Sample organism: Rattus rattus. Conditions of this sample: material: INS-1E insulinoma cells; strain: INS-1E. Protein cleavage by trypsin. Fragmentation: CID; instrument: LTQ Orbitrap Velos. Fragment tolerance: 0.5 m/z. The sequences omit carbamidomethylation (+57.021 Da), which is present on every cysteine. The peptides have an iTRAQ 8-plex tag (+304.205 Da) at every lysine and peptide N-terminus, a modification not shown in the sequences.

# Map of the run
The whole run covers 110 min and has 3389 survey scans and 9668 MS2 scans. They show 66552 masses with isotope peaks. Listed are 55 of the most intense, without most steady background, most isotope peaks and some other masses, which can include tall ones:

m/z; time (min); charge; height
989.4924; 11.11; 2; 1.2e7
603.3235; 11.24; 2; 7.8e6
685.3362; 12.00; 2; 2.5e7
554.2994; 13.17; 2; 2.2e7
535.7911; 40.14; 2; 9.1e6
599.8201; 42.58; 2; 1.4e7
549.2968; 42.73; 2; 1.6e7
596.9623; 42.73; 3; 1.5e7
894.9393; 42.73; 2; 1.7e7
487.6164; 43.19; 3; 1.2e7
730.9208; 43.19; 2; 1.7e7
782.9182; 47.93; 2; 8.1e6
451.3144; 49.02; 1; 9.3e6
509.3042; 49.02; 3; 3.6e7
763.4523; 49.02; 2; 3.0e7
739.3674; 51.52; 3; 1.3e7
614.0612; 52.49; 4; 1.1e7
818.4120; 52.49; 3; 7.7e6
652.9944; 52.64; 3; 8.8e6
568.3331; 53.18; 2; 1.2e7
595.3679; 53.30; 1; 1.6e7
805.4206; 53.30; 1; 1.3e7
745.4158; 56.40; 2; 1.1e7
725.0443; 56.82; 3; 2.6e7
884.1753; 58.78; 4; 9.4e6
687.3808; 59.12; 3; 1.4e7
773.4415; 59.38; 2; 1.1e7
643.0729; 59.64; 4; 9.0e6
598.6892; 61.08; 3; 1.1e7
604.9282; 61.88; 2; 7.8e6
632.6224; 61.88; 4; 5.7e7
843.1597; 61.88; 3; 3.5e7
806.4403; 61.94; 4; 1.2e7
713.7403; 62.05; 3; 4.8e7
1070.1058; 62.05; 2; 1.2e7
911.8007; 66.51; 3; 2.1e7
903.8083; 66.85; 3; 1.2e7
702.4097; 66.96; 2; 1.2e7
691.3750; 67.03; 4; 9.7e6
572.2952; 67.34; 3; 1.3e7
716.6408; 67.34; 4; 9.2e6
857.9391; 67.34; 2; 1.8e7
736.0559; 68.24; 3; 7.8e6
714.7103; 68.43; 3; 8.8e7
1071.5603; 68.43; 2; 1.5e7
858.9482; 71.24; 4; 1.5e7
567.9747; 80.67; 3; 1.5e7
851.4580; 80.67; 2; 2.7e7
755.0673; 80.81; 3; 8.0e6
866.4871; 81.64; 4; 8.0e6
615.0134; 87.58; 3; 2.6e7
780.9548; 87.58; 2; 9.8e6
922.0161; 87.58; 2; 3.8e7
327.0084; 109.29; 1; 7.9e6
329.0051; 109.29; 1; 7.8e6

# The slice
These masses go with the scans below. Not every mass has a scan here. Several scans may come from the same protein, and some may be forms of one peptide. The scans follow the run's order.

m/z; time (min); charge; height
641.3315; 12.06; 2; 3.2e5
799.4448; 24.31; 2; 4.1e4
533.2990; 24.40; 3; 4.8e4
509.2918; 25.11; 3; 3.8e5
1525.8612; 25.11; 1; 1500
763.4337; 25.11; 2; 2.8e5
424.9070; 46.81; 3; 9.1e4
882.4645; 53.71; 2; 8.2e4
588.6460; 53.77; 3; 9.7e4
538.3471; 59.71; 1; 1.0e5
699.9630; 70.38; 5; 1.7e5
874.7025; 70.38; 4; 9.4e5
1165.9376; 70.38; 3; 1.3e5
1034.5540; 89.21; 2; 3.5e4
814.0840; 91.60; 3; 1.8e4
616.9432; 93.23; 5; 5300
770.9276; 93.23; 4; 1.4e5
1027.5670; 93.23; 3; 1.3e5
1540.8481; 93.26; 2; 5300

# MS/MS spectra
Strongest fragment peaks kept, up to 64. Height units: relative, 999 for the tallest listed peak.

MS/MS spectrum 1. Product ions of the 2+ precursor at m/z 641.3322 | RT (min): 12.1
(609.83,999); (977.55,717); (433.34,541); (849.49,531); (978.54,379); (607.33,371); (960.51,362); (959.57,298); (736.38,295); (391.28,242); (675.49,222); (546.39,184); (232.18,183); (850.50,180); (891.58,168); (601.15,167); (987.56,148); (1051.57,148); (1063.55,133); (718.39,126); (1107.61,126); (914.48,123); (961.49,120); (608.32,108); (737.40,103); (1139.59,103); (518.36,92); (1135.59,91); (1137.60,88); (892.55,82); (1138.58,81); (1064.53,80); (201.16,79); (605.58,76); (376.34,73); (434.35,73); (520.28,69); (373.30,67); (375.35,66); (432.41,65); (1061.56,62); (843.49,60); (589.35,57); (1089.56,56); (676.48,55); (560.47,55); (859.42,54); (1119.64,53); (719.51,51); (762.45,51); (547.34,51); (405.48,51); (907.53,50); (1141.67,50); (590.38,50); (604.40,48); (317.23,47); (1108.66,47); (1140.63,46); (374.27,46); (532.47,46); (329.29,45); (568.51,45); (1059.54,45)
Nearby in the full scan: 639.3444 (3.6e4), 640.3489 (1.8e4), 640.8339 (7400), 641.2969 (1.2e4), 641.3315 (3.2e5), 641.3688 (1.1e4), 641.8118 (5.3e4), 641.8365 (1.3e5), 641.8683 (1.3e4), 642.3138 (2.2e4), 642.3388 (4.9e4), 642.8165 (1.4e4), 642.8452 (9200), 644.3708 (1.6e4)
ID: QIESESER
How sure: very high, 99%
Annotated peaks:
- b1+, 433.34
- y7+, 849.49
- y5+, 607.33
- b6-H2O+, 960.51
- y6+, 736.38
- y3+, 391.28
- b3+, 675.49
- b2+, 546.39
- y7+ M+1, 850.50
- b5+, 891.58
- y6-H2O+, 718.39
- b7+, 1107.61
- y5+ M+1, 608.32
- y6+ M+1, 737.40
- a2+, 518.36
- b5+ M+1, 892.55
- b1+ M+1, 434.35
- y4+, 520.28
- y3-H2O+, 373.30
- y5-H2O+, 589.35
- b7-H2O+, 1089.56
- b3+ M+1, 676.48
- y6-H2O+ M+1, 719.51
- b4+, 762.45
- b2+ M+1, 547.34
- a1+, 405.48
- b7+ M+1, 1108.66

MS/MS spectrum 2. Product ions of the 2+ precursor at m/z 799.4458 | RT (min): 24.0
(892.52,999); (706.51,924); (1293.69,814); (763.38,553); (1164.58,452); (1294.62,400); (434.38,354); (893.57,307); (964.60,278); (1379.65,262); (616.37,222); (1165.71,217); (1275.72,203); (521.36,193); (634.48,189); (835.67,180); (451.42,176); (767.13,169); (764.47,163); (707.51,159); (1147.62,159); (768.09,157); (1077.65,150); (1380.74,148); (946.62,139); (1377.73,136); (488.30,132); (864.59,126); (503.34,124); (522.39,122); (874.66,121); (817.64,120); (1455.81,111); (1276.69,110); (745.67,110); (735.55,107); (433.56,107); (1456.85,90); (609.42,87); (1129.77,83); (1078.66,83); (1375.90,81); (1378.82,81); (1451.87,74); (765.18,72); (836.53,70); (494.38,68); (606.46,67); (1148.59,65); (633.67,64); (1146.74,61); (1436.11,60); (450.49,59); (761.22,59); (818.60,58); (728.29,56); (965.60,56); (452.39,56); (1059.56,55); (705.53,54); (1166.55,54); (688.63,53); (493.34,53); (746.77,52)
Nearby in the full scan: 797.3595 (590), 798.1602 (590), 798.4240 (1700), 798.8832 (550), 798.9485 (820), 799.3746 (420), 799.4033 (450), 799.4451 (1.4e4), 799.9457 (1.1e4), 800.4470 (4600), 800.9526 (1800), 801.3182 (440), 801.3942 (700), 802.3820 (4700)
ID: ESIEEPSAK
How sure: very high, 99%
Annotated peaks:
- b5+, 892.52
- y4+, 706.51
- b4+, 763.38
- y8+, 1164.58
- b1+, 434.38
- b5+ M+1, 893.57
- y6+, 964.60
- b3-H2O+, 616.37
- y8+ M+1, 1165.71
- b2+, 521.36
- b3+, 634.48
- y5+, 835.67
- y1+, 451.42
- b4+ M+1, 764.47
- y4+ M+1, 707.51
- b8+, 1147.62
- y7+, 1077.65
- y6-H2O+, 946.62
- b2-H2O+, 503.34
- y2+, 522.39
- y3+, 609.42
- y7+ M+1, 1078.66
- y5+ M+1, 836.53
- a3+, 606.46
- b8+ M+1, 1148.59
- y8-H2O+, 1146.74
- y6+ M+1, 965.60
- y1+ M+1, 452.39
- y4-H2O+, 688.63
- a2+, 493.34

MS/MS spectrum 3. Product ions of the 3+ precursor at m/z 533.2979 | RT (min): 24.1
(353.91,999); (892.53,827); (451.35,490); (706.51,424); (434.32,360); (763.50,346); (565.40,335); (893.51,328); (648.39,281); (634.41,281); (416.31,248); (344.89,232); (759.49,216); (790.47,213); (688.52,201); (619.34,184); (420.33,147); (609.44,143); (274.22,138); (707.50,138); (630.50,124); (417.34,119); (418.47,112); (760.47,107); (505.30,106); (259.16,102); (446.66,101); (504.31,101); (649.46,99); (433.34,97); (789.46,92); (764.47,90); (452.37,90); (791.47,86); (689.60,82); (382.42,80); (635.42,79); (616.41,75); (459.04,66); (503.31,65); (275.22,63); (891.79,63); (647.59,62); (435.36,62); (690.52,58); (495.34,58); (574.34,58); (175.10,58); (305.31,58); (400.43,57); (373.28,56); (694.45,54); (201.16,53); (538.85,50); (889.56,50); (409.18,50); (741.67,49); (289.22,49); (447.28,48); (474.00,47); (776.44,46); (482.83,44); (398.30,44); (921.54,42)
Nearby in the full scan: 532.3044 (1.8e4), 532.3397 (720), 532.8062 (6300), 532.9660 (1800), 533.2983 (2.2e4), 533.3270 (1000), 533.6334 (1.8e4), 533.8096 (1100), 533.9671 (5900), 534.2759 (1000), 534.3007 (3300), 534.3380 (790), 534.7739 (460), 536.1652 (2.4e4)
The same neutral mass as scan 2, at another charge and at about the same time. Recurring here: that scan's b1+, b3+, b4+, b5+, y1+, y3+ and y4+.
ID: ESIEEPSAK
How sure: very high, 99%
Annotated peaks:
- y4++, 353.91
- b5+, 892.53
- y1+, 451.35
- y4+, 706.51
- b1+, 434.32
- b4+, 763.50
- b8-H2O++, 565.40
- b5+ M+1, 893.51
- b3+, 634.41
- y4-H2O++, 344.89
- y4-H2O+, 688.52
- y3+, 609.44
- y4+ M+1, 707.50
- b5++, 446.66
- y2-H2O+ or b2-NH3+, 504.31
- y1-H2O+, 433.34
- b4+ M+1, 764.47
- y1+ M+1, 452.37
- y4-H2O+ M+1, 689.60
- b4++, 382.42
- b3+ M+1, 635.42
- b3-H2O+, 616.41
- b2-H2O+, 503.31
- b1+ M+1, 435.36
- b6++, 495.34
- y3++, 305.31
- b4-H2O++, 373.28
- b7++, 538.85
- y6++, 482.83

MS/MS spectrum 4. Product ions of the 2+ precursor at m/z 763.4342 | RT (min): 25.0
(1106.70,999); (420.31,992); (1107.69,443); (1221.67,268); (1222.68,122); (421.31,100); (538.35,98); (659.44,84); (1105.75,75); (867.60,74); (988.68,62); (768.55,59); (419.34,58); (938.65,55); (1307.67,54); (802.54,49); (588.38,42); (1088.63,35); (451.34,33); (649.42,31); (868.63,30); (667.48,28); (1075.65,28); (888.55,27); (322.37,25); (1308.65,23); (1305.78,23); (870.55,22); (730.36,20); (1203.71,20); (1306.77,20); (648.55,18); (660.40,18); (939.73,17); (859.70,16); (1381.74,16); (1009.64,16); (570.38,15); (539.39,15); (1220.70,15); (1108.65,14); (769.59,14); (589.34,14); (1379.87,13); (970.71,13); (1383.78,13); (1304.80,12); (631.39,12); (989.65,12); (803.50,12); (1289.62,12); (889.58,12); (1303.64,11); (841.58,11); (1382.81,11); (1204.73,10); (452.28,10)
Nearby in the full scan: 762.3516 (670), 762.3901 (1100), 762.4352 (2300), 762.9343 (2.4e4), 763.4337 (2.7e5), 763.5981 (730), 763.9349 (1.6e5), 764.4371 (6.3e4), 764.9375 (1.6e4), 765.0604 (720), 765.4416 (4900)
ID: DPAAVTESK
How sure: very high, 99%
Annotated peaks:
- y8+, 1106.70
- b1+, 420.31
- y8+ M+1, 1107.69
- b1+ M+1, 421.31
- y2+, 538.35
- b4+, 659.44
- y5+, 867.60
- b7+, 988.68
- y4+, 768.55
- y6+, 938.65
- b3+, 588.38
- y8-H2O+, 1088.63
- y1+, 451.34
- y3-H2O+, 649.42
- y5+ M+1, 868.63
- y3+, 667.48
- b8+, 1075.65
- b4+ M+1, 660.40
- y6+ M+1, 939.73
- y2+ M+1, 539.39
- y4+ M+1, 769.59
- b3+ M+1, 589.34
- b7+ M+1, 989.65
- y1+ M+1, 452.28

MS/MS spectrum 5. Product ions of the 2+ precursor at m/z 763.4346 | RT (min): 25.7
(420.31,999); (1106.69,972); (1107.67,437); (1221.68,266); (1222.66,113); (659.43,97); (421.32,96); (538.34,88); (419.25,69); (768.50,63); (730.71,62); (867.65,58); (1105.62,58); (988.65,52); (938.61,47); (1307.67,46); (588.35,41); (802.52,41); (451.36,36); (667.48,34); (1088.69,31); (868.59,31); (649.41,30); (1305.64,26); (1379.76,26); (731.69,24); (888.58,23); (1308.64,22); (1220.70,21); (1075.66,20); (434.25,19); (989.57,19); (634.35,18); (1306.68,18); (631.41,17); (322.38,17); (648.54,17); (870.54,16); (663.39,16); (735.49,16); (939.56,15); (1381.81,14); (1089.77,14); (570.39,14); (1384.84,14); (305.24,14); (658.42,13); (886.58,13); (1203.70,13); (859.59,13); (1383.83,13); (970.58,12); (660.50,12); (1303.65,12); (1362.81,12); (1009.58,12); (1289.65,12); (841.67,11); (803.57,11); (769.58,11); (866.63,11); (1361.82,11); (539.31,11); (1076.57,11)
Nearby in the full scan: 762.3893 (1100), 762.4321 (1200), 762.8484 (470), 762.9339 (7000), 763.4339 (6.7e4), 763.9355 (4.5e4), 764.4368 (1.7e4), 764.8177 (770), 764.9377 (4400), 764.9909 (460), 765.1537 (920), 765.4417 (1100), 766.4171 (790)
Same precursor as scan 4. The peaks in common include scan 4's b8+, y1+, y2+, y3+, y4+, y5+, y6+ and y8+.
ID: DPAAVTESK
How sure: very high, 99%
Annotated peaks:
- b1+, 420.31
- y8+, 1106.69
- y8+ M+1, 1107.67
- b4+, 659.43
- b1+ M+1, 421.32
- y2+, 538.34
- y4+, 768.50
- y5+, 867.65
- b7+, 988.65
- y6+, 938.61
- b3+, 588.35
- y1+, 451.36
- y3+, 667.48
- y8-H2O+, 1088.69
- y5+ M+1, 868.59
- y3-H2O+, 649.41
- b8+, 1075.66
- b7+ M+1, 989.57
- y6+ M+1, 939.56
- y8-H2O+ M+1, 1089.77
- b6+, 859.59
- b4+ M+1, 660.50
- y4+ M+1, 769.58
- y2+ M+1, 539.31
- b8+ M+1, 1076.57

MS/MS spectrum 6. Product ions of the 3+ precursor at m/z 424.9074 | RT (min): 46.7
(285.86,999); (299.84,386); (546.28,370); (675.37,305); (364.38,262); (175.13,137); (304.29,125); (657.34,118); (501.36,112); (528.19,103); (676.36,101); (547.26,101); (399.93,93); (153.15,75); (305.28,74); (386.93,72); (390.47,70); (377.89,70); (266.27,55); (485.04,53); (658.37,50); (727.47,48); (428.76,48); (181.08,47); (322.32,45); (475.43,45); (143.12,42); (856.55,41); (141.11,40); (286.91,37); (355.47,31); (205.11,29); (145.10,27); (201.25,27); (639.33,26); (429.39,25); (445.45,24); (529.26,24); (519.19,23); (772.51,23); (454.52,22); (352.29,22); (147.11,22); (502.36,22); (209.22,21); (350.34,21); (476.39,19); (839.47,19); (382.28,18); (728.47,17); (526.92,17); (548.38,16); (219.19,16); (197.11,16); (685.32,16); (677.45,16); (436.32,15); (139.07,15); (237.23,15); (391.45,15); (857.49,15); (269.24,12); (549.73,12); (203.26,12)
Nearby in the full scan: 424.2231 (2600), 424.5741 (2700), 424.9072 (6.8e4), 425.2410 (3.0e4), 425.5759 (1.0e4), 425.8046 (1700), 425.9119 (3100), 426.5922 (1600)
ID: LT(-18.01)PEEIER
How sure: moderate, 70%
Also possible: LTPE(-18.01)EIER [very low, 10%]
Localization is not certain.
Annotated peaks under the best match:
- b3++, 299.84
- y4+, 546.28
- y5+, 675.37
- b4++, 364.38
- y1+, 175.13
- y2+, 304.29
- y5-H2O+, 657.34
- b2+, 501.36
- y5+ M+1, 676.36
- y4+ M+1, 547.26
- y6++, 386.93
- b4+, 727.47
- b5+, 856.55
- y6+, 772.51
- b2+ M+1, 502.36
- b4+ M+1, 728.47
- b5+ M+1, 857.49

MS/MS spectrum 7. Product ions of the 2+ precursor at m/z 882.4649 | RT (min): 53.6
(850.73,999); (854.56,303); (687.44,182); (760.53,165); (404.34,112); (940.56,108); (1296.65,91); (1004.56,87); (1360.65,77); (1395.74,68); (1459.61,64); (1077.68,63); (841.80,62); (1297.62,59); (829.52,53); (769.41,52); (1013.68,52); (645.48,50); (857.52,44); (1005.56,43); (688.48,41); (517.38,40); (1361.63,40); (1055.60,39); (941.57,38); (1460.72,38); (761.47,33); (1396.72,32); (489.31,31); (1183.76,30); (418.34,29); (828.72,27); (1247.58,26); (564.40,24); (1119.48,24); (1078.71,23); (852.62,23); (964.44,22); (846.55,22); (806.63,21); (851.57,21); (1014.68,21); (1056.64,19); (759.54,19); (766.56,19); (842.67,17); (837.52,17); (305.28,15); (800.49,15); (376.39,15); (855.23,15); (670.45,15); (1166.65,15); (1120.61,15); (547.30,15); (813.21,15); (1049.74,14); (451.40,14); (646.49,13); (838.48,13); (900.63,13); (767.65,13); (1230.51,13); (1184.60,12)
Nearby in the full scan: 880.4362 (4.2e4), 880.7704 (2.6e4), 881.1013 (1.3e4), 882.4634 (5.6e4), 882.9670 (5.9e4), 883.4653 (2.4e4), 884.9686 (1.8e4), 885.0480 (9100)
ID: VLQDM(+15.99)GLPTGAEGR
How sure: very high, 99%
Annotated peaks:
- y7+, 687.44
- b4+, 760.53
- b1+, 404.34
- y10+, 1004.56
- y13+, 1360.65
- b7+, 1077.68
- b3+, 645.48
- y9+, 857.52
- y10+ M+1, 1005.56
- y7+ M+1, 688.48
- b2+, 517.38
- y13+ M+1, 1361.63
- b4+ M+1, 761.47
- y5+, 489.31
- y12+, 1247.58
- y11+, 1119.48
- b7+ M+1, 1078.71
- b6+, 964.44
- a1+, 376.39
- y11+ M+1, 1120.61
- b3+ M+1, 646.49

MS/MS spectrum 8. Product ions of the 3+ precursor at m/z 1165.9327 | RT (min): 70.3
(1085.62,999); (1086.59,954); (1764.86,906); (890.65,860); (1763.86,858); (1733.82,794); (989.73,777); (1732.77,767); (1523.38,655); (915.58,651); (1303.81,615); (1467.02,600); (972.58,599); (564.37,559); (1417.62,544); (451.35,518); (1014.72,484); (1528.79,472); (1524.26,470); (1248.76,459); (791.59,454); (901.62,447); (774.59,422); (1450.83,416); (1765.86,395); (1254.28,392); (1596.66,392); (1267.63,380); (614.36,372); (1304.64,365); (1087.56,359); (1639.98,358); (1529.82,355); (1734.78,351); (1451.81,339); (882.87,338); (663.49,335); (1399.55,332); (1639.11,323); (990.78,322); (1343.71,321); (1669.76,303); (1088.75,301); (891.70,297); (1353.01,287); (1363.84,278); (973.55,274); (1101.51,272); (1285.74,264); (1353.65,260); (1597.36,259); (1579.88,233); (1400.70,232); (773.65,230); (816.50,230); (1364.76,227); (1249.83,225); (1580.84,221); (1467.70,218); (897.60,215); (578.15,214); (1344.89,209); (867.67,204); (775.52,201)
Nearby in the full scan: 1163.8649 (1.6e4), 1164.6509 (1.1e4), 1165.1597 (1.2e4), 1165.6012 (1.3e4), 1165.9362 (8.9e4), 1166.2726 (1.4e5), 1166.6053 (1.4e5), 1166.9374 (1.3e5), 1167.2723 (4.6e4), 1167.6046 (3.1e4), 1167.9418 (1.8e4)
ID: GHDSTLGLSLNEGM(+15.99)PSESDCVVVQVLK
How sure: very high, 99%
Annotated peaks:
- b8+, 1085.62
- y13+ M+1, 1764.86
- y5+, 890.65
- y13+, 1763.86
- y6+, 989.73
- b26++, 1523.38
- b15++ or b6+, 915.58
- b22++, 1303.81
- b25++, 1467.02
- b7+, 972.58
- y2+, 564.37
- b24++, 1417.62
- y1+, 451.35
- b12+, 1528.79
- y8+, 1248.76
- y4+, 791.59
- y10+, 1450.83
- b21++, 1254.28
- b3+, 614.36
- b12+ M+1, 1529.82
- y10+ M+1, 1451.81
- y13++, 882.87
- y3+, 663.49
- y6+ M+1, 990.78
- y7+, 1088.75
- y5+ M+1, 891.70
- b23++, 1353.01
- y9+, 1363.84
- b7+ M+1, 973.55
- b10+, 1285.74
- y11+, 1579.88
- y9+ M+1, 1364.76
- y8+ M+1, 1249.83
- y11+ M+1, 1580.84

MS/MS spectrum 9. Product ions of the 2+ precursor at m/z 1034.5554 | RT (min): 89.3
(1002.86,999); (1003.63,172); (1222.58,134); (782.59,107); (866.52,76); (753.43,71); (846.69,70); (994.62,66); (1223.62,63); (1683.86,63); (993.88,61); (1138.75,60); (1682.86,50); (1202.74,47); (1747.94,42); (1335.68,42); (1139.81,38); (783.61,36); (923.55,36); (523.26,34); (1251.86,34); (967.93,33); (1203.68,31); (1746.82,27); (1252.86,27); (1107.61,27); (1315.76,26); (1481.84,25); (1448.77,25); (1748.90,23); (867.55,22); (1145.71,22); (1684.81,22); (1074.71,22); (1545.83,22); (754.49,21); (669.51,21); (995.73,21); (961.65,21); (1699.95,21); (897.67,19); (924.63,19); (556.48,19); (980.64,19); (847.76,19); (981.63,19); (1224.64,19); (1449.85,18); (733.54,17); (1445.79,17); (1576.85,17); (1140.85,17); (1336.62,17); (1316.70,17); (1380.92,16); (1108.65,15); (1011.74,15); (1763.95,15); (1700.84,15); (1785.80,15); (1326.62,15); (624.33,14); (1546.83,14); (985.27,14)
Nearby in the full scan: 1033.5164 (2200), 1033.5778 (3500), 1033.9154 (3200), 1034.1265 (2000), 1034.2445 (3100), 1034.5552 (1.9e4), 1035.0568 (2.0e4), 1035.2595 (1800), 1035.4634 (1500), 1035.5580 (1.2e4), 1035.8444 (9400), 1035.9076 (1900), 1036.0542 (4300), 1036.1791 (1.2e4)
ID: W(+31.99)TELGALDILQM(+15.99)LGR
How sure: high, 90%
Annotated peaks:
- b8+, 1222.58
- b4+, 866.52
- b3+, 753.43
- y7+, 846.69
- b6+, 994.62
- b8+ M+1, 1223.62
- y11+, 1202.74
- b9+, 1335.68
- b5+, 923.55
- b1+, 523.26
- y11+ M+1, 1203.68
- b7+, 1107.61
- y12+, 1315.76
- b10+, 1448.77
- b4+ M+1, 867.55
- y10+, 1145.71
- y9+, 1074.71
- y14+, 1545.83
- b3+ M+1, 754.49
- b6+ M+1, 995.73
- y8+, 961.65
- b5+ M+1, 924.63
- y7+ M+1, 847.76
- b10+ M+1, 1449.85
- b9+ M+1, 1336.62
- y12+ M+1, 1316.70
- b7+ M+1, 1108.65
- y14+ M+1, 1546.83

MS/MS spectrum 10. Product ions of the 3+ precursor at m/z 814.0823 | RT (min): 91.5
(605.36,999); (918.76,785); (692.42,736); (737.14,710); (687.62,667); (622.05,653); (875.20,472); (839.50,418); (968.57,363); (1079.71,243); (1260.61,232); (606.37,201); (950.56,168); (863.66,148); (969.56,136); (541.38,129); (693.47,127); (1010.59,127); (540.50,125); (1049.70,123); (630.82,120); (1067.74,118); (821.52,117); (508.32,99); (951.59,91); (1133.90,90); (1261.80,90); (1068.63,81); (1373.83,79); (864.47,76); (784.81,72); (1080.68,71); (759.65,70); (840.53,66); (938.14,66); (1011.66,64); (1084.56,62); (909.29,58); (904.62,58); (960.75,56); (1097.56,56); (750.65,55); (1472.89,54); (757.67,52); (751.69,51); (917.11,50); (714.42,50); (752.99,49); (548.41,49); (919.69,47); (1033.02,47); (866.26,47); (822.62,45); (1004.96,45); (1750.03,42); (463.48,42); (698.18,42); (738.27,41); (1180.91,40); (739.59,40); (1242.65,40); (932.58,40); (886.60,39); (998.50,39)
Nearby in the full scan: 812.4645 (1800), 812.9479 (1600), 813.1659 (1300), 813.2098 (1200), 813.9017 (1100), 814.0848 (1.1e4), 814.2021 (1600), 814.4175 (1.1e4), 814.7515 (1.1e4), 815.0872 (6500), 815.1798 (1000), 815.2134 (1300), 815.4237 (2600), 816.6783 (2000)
ID: SAATDIFSYLVEFSPSM(+15.99)VR
How sure: very high, 99%
Annotated peaks:
- y5+, 605.36
- b14++, 918.76
- y6+, 692.42
- b11++, 737.14
- b10++, 687.62
- b9-H2O++, 622.05
- b13++, 875.20
- y7+, 839.50
- y8+, 968.57
- b8-H2O+, 1079.71
- b9+, 1260.61
- y5+ M+1, 606.37
- y8-H2O+, 950.56
- b6+, 863.66
- y8+ M+1, 969.56
- y6+ M+1, 693.47
- b7+ or b16++, 1010.59
- b9++, 630.82
- y9+, 1067.74
- y7-H2O+, 821.52
- y4+, 508.32
- y8-H2O+ M+1, 951.59
- b18++, 1133.90
- b9+ M+1, 1261.80
- y9+ M+1, 1068.63
- b10+, 1373.83
- b6+ M+1, 864.47
- b8-H2O+ M+1, 1080.68
- y7+ M+1, 840.53
- b8+, 1097.56
- b11+, 1472.89
- y7-H2O+ M+1, 822.62
- b2+, 463.48
- b9-H2O+, 1242.65

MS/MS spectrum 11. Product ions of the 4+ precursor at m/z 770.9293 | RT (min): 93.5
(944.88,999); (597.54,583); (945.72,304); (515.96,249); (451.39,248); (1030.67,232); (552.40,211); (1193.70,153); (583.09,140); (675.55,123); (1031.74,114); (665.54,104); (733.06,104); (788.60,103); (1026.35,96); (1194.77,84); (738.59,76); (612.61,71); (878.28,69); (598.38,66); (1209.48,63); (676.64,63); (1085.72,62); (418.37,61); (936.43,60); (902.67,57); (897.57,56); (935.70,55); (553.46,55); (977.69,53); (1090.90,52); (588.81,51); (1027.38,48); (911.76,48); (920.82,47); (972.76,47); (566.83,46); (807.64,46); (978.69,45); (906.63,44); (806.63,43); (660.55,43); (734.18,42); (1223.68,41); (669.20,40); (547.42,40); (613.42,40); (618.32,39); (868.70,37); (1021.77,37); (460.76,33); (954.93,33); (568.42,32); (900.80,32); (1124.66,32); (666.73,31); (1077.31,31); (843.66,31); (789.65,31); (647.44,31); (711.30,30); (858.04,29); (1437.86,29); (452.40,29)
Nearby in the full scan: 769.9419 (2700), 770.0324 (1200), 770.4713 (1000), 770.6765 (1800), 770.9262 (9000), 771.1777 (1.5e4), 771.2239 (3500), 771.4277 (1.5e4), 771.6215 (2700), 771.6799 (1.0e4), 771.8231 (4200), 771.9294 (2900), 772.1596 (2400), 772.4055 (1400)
ID: LEQLNQYPDFNNYLIFVLTK
How sure: very high, 99%
Annotated peaks:
- y13++, 944.88
- b7++, 597.54
- b6++, 515.96
- y1+, 451.39
- b6+, 1030.67
- y2+, 552.40
- b7+, 1193.70
- b3+, 675.55
- b6+ M+1, 1031.74
- y3+, 665.54
- b4+, 788.60
- y14++, 1026.35
- b7+ M+1, 1194.77
- b3+ M+1, 676.64
- b15++, 1085.72
- b1+, 418.37
- b5+, 902.67
- y2+ M+1, 553.46
- y5+, 911.76
- b2+, 547.42
- y3+ M+1, 666.73
- b4+ M+1, 789.65
- y1+ M+1, 452.40

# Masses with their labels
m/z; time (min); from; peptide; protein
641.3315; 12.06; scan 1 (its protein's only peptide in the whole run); QIESESER; Map3k7 (rests on one peptide)
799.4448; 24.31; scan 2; ESIEEPSAK; Snrnp200
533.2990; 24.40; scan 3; ESIEEPSAK; Snrnp200
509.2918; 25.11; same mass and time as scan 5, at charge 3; DPAAVTESK; Hm13
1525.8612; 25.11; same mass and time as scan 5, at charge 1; DPAAVTESK; Hm13
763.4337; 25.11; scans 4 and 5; DPAAVTESK; Hm13
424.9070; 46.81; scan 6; LT(-18.01)PEEIER (site uncertain); Hspa5
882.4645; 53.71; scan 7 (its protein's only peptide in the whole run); VLQDM(+15.99)GLPTGAEGR; Ilf3 (rests on one peptide)
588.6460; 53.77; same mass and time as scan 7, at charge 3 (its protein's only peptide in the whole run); VLQDM(+15.99)GLPTGAEGR; Ilf3 (rests on one peptide)
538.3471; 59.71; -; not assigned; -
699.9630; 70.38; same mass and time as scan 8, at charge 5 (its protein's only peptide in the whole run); GHDSTLGLSLNEGM(+15.99)PSESDCVVVQVLK; Faah (rests on one peptide)
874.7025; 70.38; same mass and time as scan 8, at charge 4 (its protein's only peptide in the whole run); GHDSTLGLSLNEGM(+15.99)PSESDCVVVQVLK; Faah (rests on one peptide)
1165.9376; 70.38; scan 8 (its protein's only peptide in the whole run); GHDSTLGLSLNEGM(+15.99)PSESDCVVVQVLK; Faah (rests on one peptide)
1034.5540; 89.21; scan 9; W(+31.99)TELGALDILQM(+15.99)LGR; Snrnp200
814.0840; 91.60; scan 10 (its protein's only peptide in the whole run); SAATDIFSYLVEFSPSM(+15.99)VR; Ppp4r3b (rests on one peptide)
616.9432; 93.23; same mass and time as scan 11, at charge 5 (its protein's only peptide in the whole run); LEQLNQYPDFNNYLIFVLTK; Tnpo1 (rests on one peptide)
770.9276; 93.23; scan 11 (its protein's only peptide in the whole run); LEQLNQYPDFNNYLIFVLTK; Tnpo1 (rests on one peptide)
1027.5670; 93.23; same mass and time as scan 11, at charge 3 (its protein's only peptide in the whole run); LEQLNQYPDFNNYLIFVLTK; Tnpo1 (rests on one peptide)
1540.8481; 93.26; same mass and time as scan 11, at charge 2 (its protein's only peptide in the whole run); LEQLNQYPDFNNYLIFVLTK; Tnpo1 (rests on one peptide)

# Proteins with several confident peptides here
- Scans 2, 3 and 9: 2 peptides of U5 small nuclear ribonucleoprotein 200 kDa helicase (Snrnp200, F1LNJ2, Rattus norvegicus). These scans cover residues 841-855 and 1050-1058 of its 2139 residues.